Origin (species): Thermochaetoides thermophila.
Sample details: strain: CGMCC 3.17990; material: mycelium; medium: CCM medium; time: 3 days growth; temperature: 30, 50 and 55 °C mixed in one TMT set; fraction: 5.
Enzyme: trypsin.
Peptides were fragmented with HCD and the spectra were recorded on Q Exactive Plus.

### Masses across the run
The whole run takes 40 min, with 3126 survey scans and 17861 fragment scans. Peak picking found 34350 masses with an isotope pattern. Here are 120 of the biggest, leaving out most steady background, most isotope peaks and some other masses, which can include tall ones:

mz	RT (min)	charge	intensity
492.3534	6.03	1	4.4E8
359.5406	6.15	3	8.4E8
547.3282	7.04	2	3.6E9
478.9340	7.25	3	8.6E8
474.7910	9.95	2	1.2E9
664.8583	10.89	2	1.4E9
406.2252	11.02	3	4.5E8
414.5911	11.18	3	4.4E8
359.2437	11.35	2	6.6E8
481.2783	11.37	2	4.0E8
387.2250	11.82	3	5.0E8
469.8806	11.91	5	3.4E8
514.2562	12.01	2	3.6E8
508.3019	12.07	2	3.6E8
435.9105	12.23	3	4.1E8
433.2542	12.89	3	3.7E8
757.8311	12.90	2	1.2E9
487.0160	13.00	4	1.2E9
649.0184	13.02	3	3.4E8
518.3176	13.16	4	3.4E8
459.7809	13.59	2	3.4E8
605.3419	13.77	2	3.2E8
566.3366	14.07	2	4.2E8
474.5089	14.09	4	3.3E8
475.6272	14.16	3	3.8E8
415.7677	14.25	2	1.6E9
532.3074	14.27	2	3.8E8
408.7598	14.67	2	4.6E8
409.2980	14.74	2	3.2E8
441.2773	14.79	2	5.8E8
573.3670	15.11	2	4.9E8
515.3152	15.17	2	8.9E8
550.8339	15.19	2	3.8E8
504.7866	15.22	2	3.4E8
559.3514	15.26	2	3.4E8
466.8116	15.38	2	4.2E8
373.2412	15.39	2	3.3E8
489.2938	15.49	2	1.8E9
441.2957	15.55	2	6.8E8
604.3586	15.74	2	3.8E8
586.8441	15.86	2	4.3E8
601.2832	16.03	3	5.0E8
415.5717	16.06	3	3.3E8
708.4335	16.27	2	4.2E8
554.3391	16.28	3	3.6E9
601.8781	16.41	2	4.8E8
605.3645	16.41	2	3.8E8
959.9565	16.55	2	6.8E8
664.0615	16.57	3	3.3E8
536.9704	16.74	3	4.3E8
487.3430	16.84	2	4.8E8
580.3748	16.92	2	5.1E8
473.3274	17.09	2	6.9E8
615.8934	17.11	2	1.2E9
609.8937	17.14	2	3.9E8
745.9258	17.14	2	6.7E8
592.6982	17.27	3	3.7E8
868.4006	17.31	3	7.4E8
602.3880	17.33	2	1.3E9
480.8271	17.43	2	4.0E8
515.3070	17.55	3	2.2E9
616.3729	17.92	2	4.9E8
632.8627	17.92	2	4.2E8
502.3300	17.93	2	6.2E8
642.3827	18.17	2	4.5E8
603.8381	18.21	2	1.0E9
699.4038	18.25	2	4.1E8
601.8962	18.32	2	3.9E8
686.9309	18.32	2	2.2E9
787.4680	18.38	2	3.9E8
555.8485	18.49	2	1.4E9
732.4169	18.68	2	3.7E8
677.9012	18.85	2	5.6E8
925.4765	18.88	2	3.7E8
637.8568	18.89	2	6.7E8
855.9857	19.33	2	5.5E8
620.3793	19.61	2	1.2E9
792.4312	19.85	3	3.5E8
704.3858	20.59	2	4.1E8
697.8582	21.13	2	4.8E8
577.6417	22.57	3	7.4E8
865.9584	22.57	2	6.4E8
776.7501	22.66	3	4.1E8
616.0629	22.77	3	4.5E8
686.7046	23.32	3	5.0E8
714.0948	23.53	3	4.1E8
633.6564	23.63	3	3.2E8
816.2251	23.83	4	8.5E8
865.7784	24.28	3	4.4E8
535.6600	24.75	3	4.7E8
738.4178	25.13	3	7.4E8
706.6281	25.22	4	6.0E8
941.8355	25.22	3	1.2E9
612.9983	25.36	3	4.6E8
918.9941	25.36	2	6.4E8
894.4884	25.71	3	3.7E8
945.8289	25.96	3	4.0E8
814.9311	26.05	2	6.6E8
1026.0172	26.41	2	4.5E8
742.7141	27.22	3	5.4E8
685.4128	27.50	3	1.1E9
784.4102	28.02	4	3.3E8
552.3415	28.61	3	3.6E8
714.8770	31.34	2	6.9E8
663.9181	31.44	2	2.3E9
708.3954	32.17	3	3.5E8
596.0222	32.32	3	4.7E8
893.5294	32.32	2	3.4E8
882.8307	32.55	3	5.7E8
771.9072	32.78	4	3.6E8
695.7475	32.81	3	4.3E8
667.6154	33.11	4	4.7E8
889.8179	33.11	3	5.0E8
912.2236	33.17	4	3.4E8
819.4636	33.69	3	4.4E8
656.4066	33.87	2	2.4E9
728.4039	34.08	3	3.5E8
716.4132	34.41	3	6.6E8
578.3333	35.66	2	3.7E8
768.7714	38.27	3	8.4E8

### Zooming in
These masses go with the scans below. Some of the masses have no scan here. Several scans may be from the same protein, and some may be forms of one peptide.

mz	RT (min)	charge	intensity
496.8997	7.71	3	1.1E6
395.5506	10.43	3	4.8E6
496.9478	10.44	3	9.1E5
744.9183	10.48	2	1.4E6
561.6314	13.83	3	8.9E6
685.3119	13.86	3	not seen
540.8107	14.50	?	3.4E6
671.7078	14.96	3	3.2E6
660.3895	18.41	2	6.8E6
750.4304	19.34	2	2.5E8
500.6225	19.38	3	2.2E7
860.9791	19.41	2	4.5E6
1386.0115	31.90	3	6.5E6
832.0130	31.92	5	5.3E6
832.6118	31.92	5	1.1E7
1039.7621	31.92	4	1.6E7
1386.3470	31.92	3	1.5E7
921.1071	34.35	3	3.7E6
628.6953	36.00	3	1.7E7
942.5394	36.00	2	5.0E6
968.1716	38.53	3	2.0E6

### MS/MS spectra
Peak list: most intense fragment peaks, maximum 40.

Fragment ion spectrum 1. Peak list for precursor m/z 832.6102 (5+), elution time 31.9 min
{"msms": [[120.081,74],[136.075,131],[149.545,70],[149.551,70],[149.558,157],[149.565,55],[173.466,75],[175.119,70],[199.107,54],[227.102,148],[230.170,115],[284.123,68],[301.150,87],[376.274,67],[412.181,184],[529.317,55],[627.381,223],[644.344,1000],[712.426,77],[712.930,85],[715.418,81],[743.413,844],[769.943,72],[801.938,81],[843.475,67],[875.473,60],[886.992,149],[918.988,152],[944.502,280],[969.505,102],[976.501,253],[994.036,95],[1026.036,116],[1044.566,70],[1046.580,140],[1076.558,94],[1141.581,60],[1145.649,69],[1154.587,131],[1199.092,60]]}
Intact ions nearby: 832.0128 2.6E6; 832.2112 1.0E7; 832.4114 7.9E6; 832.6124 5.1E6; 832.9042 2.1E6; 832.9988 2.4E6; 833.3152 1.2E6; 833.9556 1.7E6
Peptide: (tmt)-GLEDVPEGQIESNYDETVDSFDEM(ox)NLK(tmt)PELLR selected as M+3
Certainty: 60%
Not ruled out: (tmt)-GLEDVPEGQIESN(deam)YDETVDSFDEM(ox)NLK(tmt)PELLR selected as M+2, probability 30%
The 1 Da shift has two readings: isotope or deamidation.
Source protein: ATP-dependent RNA helicase eIF4A (CTHT_0067210, G0SGQ7, Chaetomium thermophilum)
Labelled peaks for the first candidate:
120.081 imm. F
136.075 imm. Y
175.119 y1+
199.107 int(PE-CO)
227.102 int(PE)
230.170 intact tag
284.123 int(PEG)
412.181 int(PEGQ)
529.317 b3+
627.381 y5+
644.344 b4+
715.418 a5+
743.413 b5+
769.943 y11-CH4SO++
801.938 y11++
843.475 y12-CH4SO++
875.473 y12++
886.992 y13-CH4SO++
918.988 y13++
944.502 y14-CH4SO++
969.505 b7+
976.501 y14++
994.036 y15-CH4SO++
1026.036 y15++
1044.566 y16-CH4SO++
1076.558 y16++
1154.587 b9+

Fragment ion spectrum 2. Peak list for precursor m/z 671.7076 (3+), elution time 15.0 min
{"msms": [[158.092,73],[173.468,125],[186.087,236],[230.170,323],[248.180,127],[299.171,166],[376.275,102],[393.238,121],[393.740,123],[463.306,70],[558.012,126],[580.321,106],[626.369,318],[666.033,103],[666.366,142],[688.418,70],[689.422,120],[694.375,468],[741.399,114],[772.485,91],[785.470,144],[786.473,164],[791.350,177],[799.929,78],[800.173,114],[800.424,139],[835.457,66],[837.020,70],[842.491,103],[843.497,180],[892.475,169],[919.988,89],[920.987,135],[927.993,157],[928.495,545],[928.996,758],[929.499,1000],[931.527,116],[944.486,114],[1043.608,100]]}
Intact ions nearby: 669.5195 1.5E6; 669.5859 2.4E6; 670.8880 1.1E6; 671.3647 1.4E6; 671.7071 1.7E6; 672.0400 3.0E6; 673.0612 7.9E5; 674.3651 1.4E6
Peptide: (tmt)-NAEEEK(tmt)IDYSK(tmt)
Certainty: 99%
Source protein: Uncharacterized protein (CTHT_0011900, G0S106, Chaetomium thermophilum)
Labelled peaks:
230.170 intact tag
376.275 y1+
463.306 y2+
580.321 b6++
626.369 y3+
666.033 p-NH3+++
666.366 p-NH3+++ 13C
694.375 b8++
741.399 y4+
799.929 y9++
800.424 y9++ 13C
835.457 y10++

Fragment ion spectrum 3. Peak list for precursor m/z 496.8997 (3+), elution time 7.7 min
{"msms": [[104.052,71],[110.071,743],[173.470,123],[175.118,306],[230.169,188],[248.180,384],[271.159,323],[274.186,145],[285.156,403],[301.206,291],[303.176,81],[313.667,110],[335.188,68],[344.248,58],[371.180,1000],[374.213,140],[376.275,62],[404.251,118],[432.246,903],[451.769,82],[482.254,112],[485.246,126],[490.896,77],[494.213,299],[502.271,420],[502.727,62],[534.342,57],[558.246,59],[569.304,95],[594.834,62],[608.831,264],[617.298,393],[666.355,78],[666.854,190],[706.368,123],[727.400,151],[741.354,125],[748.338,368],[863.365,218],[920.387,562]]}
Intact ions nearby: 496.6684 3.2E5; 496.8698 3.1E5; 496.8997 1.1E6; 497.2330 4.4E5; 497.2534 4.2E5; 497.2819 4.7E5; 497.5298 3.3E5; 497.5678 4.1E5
Peptide: (tmt)-AMHGDMDQAQR
Certainty: 99%
Source protein: ATP-dependent RNA helicase eIF4A (CTHT_0067210, G0SGQ7, Chaetomium thermophilum)
Labelled peaks:
104.052 imm. M
110.071 imm. H
175.118 y1+
230.169 intact tag
285.156 b3++
301.206 b1+
303.176 y2+
313.667 b4++
371.180 b5++
374.213 y3+
404.251 a2+
432.246 b2+
485.246 y4-NH3+
490.896 p-H2O+++
494.213 b7++
502.271 y4+
558.246 b8++
569.304 b3+
617.298 y5+
741.354 b5+
748.338 y6+
863.365 y7+
920.387 y8+

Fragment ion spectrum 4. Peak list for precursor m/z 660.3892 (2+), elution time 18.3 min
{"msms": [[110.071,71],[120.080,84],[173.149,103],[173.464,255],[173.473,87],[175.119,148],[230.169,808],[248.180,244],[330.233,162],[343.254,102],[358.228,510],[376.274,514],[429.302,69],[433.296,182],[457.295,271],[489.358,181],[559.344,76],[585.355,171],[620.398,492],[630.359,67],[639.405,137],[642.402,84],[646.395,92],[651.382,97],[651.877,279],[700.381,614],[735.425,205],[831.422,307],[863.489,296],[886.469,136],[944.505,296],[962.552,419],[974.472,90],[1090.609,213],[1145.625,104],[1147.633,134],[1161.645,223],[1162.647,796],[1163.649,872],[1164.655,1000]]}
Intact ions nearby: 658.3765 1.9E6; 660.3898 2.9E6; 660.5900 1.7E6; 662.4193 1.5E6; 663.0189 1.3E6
Peptide: (tmt)-QVQDMIK(tmt)
Certainty: 99%
Source protein: Uncharacterized protein (CTHT_0011900, G0S106, Chaetomium thermophilum)
Labelled peaks:
230.169 intact tag
330.233 a1+
358.228 b1+
376.274 y1+
429.302 a2+
457.295 b2+
489.358 y2+
585.355 b3+
620.398 y3+
651.382 p-H2O++
651.877 p-NH3++
700.381 b4+
735.425 y4+
831.422 b5+
863.489 y5+
944.505 b6+
962.552 y6+

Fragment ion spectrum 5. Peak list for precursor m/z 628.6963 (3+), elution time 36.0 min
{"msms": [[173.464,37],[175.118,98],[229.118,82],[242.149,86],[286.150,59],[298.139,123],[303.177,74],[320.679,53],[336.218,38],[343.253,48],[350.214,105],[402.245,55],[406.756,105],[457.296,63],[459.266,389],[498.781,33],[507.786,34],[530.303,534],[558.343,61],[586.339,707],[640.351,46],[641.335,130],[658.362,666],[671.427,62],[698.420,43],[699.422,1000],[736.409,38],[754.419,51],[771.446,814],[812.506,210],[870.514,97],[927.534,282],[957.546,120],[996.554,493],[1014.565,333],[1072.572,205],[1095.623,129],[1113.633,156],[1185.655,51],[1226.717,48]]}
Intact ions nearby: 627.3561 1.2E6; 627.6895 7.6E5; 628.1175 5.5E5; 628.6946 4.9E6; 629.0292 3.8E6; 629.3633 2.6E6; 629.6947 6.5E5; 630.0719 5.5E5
Peptide: (tmt)-INEIIDSVLQAGVQR
Certainty: 99%
Source protein: Uncharacterized protein (CTHT_0011900, G0S106, Chaetomium thermophilum)
Labelled peaks:
175.118 y1+
229.118 int(ID)
242.149 int(LQ)
286.150 y2-NH3+
303.177 y2+
343.253 b1+
402.245 y3+
457.296 b2+
459.266 y4+
530.303 y5+
558.343 a3+
586.339 b3+
641.335 y6-NH3+
658.362 y6+
671.427 a4+
699.422 b4+
754.419 y7-NH3+
771.446 y7+
812.506 b5+
870.514 y8+
927.534 b6+
957.546 y9+
996.554 b7-H2O+
1014.565 b7+
1072.572 y10+
1095.623 b8-H2O+
1113.633 b8+
1185.655 y11+
1226.717 b9+

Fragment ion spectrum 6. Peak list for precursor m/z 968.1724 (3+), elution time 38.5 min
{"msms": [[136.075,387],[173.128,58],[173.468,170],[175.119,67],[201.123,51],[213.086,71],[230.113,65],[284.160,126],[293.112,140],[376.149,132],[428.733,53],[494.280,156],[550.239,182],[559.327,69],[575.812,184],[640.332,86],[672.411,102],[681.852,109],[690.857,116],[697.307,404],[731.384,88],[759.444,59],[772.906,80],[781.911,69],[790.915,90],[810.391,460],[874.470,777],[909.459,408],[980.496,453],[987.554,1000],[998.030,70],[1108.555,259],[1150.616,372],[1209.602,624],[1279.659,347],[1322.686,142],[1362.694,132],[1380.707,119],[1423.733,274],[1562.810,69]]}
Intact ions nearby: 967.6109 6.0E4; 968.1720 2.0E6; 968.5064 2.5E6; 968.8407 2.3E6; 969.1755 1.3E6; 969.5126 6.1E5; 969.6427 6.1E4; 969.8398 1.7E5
Peptide: (tmt)-LDTLSDLYETVTITQAVIFC(cam)NTR
Certainty: 99%
Source protein: ATP-dependent RNA helicase eIF4A (CTHT_0067210, G0SGQ7, Chaetomium thermophilum)
Labelled peaks:
136.075 imm. Y
173.128 int(LS-CO)
175.119 y1+
201.123 int(LS)
230.113 int(TQ)
293.112 int(YE)
550.239 y4+
559.327 b3+
672.411 b4+
697.307 y5+
759.444 b5+
810.391 y6+
874.470 b6+
909.459 y7+
980.496 y8+
987.554 b7+
1108.555 y9+
1150.616 b8+
1209.602 y10+
1279.659 b9+
1322.686 y11+
1362.694 b10-H2O+
1380.707 b10+
1423.733 y12+
1562.810 b12-H2O+

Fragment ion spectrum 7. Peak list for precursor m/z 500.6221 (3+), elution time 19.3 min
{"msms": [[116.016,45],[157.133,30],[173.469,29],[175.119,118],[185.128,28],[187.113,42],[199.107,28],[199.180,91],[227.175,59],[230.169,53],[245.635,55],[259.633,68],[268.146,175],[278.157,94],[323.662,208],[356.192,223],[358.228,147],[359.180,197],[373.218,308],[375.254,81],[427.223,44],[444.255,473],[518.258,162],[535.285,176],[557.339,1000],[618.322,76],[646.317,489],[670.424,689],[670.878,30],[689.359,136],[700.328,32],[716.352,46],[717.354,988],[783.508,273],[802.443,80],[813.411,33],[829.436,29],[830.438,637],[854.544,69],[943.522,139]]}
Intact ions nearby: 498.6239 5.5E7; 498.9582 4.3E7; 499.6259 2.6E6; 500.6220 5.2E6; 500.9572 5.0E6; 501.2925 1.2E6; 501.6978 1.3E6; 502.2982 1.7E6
Peptide: (tmt)-QC(cam)QALILAPTR
Certainty: 99%
Source protein: ATP-dependent RNA helicase eIF4A (CTHT_0067210, G0SGQ7, Chaetomium thermophilum)
Labelled peaks:
157.133 int(AL-CO)
175.119 y1+
185.128 int(AL)
187.113 y3++
199.107 int(PT)
199.180 int(LI-CO)
227.175 int(LI)
230.169 intact tag
356.192 y3-NH3+
358.228 b1+
373.218 y3+
444.255 y4+
518.258 b2+
557.339 y5+
618.322 a3+
646.317 b3+
670.424 y6+
689.359 a4+
700.328 b4-NH3+
717.354 b4+
783.508 y7+
802.443 a5+
813.411 b5-NH3+
830.438 b5+
854.544 y8+
943.522 b6+

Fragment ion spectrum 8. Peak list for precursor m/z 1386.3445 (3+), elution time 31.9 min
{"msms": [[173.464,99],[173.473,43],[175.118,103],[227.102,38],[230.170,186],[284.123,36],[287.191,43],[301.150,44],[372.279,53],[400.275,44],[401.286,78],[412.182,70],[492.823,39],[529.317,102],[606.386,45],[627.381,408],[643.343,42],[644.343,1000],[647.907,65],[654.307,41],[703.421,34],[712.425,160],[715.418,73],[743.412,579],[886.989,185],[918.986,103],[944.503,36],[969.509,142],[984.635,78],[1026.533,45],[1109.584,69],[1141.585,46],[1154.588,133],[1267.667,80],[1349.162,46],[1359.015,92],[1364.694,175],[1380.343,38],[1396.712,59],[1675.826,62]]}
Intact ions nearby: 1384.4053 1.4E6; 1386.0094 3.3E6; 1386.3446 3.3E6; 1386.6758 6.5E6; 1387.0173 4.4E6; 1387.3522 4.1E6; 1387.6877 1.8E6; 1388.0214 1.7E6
Peptide: (tmt)-GLEDVPEGQIESNYDETVDSFDEM(ox)NLK(tmt)PELLR selected as M+1
Certainty: 85%
Not ruled out: (tmt)-GLEDVPEGQIESN(deam)YDETVDSFDEM(ox)NLK(tmt)PELLR, probability 10%
The 1 Da shift has two readings: isotope or deamidation.
Source protein: ATP-dependent RNA helicase eIF4A (CTHT_0067210, G0SGQ7, Chaetomium thermophilum)
Labelled peaks for the first candidate:
175.118 y1+
227.102 int(PE)
230.170 intact tag
284.123 int(PEG)
287.191 b1+
372.279 a2+
400.275 b2+
401.286 y3+
412.182 int(PEGQ)
492.823 y6++
529.317 b3+
606.386 y8++
627.381 y5+
644.343 b4+
654.307 int(PEGQIE)
715.418 a5+
743.412 b5+
886.989 y13-CH4SO++
918.986 y13++
969.509 b7+
984.635 y6+
1026.533 b8+
1154.588 b9+
1267.667 b10+
1380.343 p-NH3+++
1396.712 b11+

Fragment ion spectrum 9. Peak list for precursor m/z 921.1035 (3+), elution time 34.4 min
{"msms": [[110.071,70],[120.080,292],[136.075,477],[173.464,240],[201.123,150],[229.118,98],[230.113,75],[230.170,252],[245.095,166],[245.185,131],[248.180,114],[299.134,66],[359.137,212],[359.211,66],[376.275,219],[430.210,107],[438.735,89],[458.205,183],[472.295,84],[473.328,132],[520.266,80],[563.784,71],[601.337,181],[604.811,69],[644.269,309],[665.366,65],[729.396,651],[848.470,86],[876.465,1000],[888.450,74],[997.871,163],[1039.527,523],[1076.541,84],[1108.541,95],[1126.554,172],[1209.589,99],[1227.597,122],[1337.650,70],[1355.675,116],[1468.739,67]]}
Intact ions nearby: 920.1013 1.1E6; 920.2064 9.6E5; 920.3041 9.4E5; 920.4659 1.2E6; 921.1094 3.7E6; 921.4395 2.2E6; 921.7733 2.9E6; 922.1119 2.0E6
Peptide: (tmt)-EIEQFYSTQIEEM(ox)PM(ox)NVADLI
Certainty: 99%
Source protein: ATP-dependent RNA helicase eIF4A (CTHT_0067210, G0SGQ7, Chaetomium thermophilum)
Labelled peaks:
120.080 imm. F
136.075 imm. Y
201.123 int(DL-CO)
229.118 int(DL)
230.113 int(TQ)
230.170 intact tag
245.095 int(M(ox)P)
245.185 y2+
359.137 int(PM(ox)N)
359.211 b1+
458.205 int(PM(ox)NV)
472.295 b2+
601.337 b3+
644.269 int(PM(ox)NVAD)
729.396 b4+
848.470 a5+
876.465 b5+
888.450 y8+
1039.527 b6+
1108.541 b7-H2O+
1126.554 b7+
1209.589 b8-H2O+
1227.597 b8+
1337.650 b9-H2O+
1355.675 b9+
1468.739 b10+

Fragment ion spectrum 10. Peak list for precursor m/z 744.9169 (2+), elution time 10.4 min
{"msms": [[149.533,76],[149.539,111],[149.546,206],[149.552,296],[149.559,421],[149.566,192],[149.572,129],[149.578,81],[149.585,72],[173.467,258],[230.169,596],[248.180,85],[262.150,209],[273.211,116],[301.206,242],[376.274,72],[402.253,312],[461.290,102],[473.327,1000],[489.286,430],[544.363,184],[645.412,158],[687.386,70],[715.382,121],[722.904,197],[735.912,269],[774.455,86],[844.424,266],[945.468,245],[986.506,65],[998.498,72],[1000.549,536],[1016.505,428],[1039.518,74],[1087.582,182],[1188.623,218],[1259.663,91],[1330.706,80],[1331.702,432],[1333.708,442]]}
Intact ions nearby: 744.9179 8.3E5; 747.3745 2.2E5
Peptide: (tmt)-ATSPEETAPK(tmt)
Certainty: 99%
Source protein: Uncharacterized protein (CTHT_0011900, G0S106, Chaetomium thermophilum)
Labelled peaks:
230.169 intact tag
273.211 a1+
301.206 b1+
376.274 y1+
402.253 b2+
461.290 a3+
473.327 y2+
489.286 b3+
544.363 y3+
645.412 y4+
687.386 a5+
715.382 b5+
735.912 p-H2O++
774.455 y5+
844.424 b6+
945.468 b7+
998.498 b8-H2O+
1000.549 y7+
1016.505 b8+
1087.582 y8+
1188.623 y9+

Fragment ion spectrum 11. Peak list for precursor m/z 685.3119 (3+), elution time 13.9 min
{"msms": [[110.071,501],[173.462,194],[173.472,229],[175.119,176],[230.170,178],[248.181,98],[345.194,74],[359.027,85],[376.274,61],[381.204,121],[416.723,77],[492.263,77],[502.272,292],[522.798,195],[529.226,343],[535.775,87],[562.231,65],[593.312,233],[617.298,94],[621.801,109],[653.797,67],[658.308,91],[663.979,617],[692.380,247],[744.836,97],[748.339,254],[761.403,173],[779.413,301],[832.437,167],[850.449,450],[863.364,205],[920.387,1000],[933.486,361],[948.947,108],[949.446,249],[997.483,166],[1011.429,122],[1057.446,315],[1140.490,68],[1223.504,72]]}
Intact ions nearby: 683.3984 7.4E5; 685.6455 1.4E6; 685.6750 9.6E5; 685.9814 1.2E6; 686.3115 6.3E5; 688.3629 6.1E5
Relative to scan 3, the neutral mass is about 565.24 Da heavier. The peaks in common include that scan's y1+, y4+, y5+, y6+, y7+ and y8+. Shifted by that mass, divided by the ion's charge: that scan's b2+ to 997.483 (b7+ here), b5++ to 653.797 (b10++ here).
Peptide: (tmt)-DFTVSAM(ox)HGDMDQAQR
Certainty: 99%
Source protein: ATP-dependent RNA helicase eIF4A (CTHT_0067210, G0SGQ7, Chaetomium thermophilum)
Labelled peaks:
110.071 imm. H
175.119 y1+
230.170 intact tag
345.194 b1+
492.263 b2+
502.272 y4+
529.226 y9++
593.312 b3+
617.298 y5+
653.797 b10++
663.979 p-CH4SO+++
692.380 b4+
748.339 y6+
761.403 b5-H2O+
779.413 b5+
832.437 b6-H2O+
850.449 b6+
863.364 y7+
920.387 y8+
933.486 b7-CH4SO+
997.483 b7+
1057.446 y9+

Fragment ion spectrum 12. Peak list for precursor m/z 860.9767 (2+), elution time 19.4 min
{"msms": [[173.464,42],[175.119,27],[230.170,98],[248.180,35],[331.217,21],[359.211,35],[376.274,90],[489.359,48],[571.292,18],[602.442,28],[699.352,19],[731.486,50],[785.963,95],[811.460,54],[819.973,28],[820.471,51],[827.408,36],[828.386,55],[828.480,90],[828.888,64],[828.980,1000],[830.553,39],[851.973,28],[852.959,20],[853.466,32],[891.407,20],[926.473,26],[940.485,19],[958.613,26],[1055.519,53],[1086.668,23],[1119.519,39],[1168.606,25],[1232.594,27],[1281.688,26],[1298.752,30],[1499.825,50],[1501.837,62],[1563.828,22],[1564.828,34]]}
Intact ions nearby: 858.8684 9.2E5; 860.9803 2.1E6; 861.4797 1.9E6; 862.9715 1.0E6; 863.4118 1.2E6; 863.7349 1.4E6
Peptide: (tmt)-EM(ox)EQQVEILK(tmt)
Certainty: 99%
Source protein: Uncharacterized protein (CTHT_0011900, G0S106, Chaetomium thermophilum)
Labelled peaks:
230.170 intact tag
331.217 a1+
359.211 b1+
376.274 y1+
489.359 y2+
571.292 b3-CH4SO+
602.442 y3+
699.352 b4-CH4SO+
731.486 y4+
827.408 b5-CH4SO+
828.980 p-CH4SO++
830.553 y5+
851.973 p-H2O++
891.407 b5+
926.473 b6-CH4SO+
958.613 y6+
1055.519 b7-CH4SO+
1086.668 y7+
1119.519 b7+
1168.606 b8-CH4SO+
1232.594 b8+
1281.688 b9-CH4SO+
1298.752 y9-CH4SO+

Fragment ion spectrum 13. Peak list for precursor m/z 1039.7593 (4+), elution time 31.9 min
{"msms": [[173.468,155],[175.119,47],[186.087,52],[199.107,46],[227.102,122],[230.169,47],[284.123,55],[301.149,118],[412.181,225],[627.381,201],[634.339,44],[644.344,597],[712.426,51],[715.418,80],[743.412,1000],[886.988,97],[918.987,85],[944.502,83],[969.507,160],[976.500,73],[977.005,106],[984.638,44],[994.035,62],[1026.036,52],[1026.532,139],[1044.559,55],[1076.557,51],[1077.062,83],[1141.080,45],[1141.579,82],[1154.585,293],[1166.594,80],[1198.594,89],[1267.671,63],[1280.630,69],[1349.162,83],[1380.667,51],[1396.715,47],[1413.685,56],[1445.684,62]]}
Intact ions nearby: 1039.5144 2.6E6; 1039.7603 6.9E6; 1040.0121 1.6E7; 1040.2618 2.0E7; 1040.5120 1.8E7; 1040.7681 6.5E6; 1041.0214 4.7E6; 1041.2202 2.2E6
Peptide: (tmt)-GLEDVPEGQIESNYDETVDSFDEM(ox)NLK(tmt)PELLR
Certainty: 99%
Source protein: ATP-dependent RNA helicase eIF4A (CTHT_0067210, G0SGQ7, Chaetomium thermophilum)
Labelled peaks:
175.119 y1+
186.087 int(GQ)
199.107 int(PE-CO)
227.102 int(PE)
230.169 intact tag
284.123 int(PEG)
412.181 int(PEGQ)
627.381 y5+
644.344 b4+
715.418 a5+
743.412 b5+
886.988 y13-CH4SO++
918.987 y13++
944.502 y14-CH4SO++
969.507 b7+
976.500 y14++
977.005 y14++ 13C
984.638 y6+
994.035 y15-CH4SO++
1026.036 y15++
1026.532 b8+
1044.559 y16-CH4SO++
1076.557 y16++
1077.062 y16++ 13C
1141.080 y17++
1141.579 y17++ 13C
1154.585 b9+
1166.594 y18-CH4SO++
1198.594 y18++
1267.671 b10+
1380.667 y21++
1396.715 b11+

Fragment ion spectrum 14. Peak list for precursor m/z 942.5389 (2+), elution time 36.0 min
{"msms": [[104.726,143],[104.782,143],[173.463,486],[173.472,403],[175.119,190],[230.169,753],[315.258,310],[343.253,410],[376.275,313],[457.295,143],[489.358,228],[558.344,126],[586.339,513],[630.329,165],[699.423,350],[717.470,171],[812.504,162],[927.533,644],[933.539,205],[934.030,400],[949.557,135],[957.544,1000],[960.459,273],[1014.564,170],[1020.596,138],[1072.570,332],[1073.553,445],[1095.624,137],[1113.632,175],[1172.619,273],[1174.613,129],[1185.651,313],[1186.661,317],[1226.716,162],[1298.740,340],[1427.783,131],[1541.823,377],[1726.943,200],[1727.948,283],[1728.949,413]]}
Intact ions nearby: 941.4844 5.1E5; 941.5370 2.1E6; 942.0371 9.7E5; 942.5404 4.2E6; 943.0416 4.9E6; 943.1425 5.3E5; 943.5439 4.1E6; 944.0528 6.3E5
The same neutral mass as scan 5, at another charge and at about the same time. The peaks in common include that scan's b6+, b7+, b8+, b9+, y1+, y9+, y10+ and y11+.
Peptide: (tmt)-INEIIDSVLQAGVQR
Certainty: 99%
Source protein: Uncharacterized protein (CTHT_0011900, G0S106, Chaetomium thermophilum)
Labelled peaks:
175.119 y1+
230.169 intact tag
315.258 a1+
343.253 b1+
457.295 b2+
558.344 a3+
586.339 b3+
699.423 b4+
812.504 b5+
927.533 b6+
933.539 p-H2O++
934.030 p-NH3++
957.544 y9+
1014.564 b7+
1072.570 y10+
1095.624 b8-H2O+
1113.632 b8+
1185.651 y11+
1186.661 y11+ 13C
1226.716 b9+
1298.740 y12+
1427.783 y13+
1541.823 y14+

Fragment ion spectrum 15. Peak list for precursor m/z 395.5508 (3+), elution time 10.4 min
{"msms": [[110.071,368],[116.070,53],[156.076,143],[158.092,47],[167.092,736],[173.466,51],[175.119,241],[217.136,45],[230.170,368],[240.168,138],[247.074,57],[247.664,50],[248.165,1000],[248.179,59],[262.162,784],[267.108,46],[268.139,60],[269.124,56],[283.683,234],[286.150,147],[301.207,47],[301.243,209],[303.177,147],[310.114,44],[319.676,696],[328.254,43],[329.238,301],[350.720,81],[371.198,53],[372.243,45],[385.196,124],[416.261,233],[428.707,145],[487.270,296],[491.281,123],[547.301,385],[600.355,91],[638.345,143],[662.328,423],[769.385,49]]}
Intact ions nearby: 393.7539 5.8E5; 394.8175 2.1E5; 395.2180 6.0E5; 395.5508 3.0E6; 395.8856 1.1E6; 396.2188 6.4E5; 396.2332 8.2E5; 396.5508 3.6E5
Peptide: (tmt)-VH(cam)DMIQR
Certainty: 90%
Source protein: ATP-dependent RNA helicase eIF4A (CTHT_0067210, G0SGQ7, Chaetomium thermophilum)
Labelled peaks:
110.071 imm. H
158.092 y1-NH3+
175.119 y1+
230.170 intact tag
247.074 int(DM)
262.162 b2++
286.150 y2-NH3+
301.243 a1+
303.177 y2+
310.114 int(H(cam)D)
319.676 b3++
329.238 b1+
385.196 b4++
416.261 y3+
428.707 y6++
547.301 y4+
638.345 b3+
662.328 y5+
769.385 b4+

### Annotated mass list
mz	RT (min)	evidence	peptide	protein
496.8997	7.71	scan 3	(tmt)-AMHGDMDQAQR	ATP-dependent RNA helicase eIF4A (G0SGQ7)
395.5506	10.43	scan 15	(tmt)-VH(cam)DMIQR	ATP-dependent RNA helicase eIF4A (G0SGQ7)
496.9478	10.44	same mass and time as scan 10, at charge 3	(tmt)-ATSPEETAPK(tmt)	Uncharacterized protein (G0S106)
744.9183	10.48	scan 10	(tmt)-ATSPEETAPK(tmt)	Uncharacterized protein (G0S106)
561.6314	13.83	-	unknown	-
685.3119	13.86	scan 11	(tmt)-DFTVSAM(ox)HGDMDQAQR	ATP-dependent RNA helicase eIF4A (G0SGQ7)
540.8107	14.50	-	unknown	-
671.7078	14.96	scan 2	(tmt)-NAEEEK(tmt)IDYSK(tmt)	Uncharacterized protein (G0S106)
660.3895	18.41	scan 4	(tmt)-QVQDMIK(tmt)	Uncharacterized protein (G0S106)
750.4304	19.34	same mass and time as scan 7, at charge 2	(tmt)-QC(cam)QALILAPTR	ATP-dependent RNA helicase eIF4A (G0SGQ7)
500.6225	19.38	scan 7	(tmt)-QC(cam)QALILAPTR	ATP-dependent RNA helicase eIF4A (G0SGQ7)
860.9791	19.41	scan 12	(tmt)-EM(ox)EQQVEILK(tmt)	Uncharacterized protein (G0S106)
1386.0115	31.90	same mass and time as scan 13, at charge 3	(tmt)-GLEDVPEGQIESNYDETVDSFDEM(ox)NLK(tmt)PELLR	ATP-dependent RNA helicase eIF4A (G0SGQ7)
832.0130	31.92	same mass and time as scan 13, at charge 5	(tmt)-GLEDVPEGQIESNYDETVDSFDEM(ox)NLK(tmt)PELLR	ATP-dependent RNA helicase eIF4A (G0SGQ7)
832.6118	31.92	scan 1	(tmt)-GLEDVPEGQIESNYDETVDSFDEM(ox)NLK(tmt)PELLR selected as M+3 (uncertain)	ATP-dependent RNA helicase eIF4A (G0SGQ7)
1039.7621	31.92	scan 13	(tmt)-GLEDVPEGQIESNYDETVDSFDEM(ox)NLK(tmt)PELLR	ATP-dependent RNA helicase eIF4A (G0SGQ7)
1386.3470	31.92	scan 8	(tmt)-GLEDVPEGQIESNYDETVDSFDEM(ox)NLK(tmt)PELLR selected as M+1	ATP-dependent RNA helicase eIF4A (G0SGQ7)
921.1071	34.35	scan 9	(tmt)-EIEQFYSTQIEEM(ox)PM(ox)NVADLI	ATP-dependent RNA helicase eIF4A (G0SGQ7)
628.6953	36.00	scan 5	(tmt)-INEIIDSVLQAGVQR	Uncharacterized protein (G0S106)
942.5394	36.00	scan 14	(tmt)-INEIIDSVLQAGVQR	Uncharacterized protein (G0S106)
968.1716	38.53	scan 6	(tmt)-LDTLSDLYETVTITQAVIFC(cam)NTR	ATP-dependent RNA helicase eIF4A (G0SGQ7)

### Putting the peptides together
- Scans 1, 3, 6, 7, 8, 9, 11, 13 and 15: 7 peptides of ATP-dependent RNA helicase eIF4A (CTHT_0067210, G0SGQ7, Chaetomium thermophilum). These scans cover residues 6-37, 92-102, 153-159, 251-273, 287-302 and 377-397 of its 397 residues.
- Scans 2, 4, 5, 10, 12 and 14: 5 peptides of Uncharacterized protein (CTHT_0011900, G0S106, Chaetomium thermophilum). These scans cover residues 23-32, 642-656, 989-995, 998-1008 and 1018-1027 of its 1050 residues.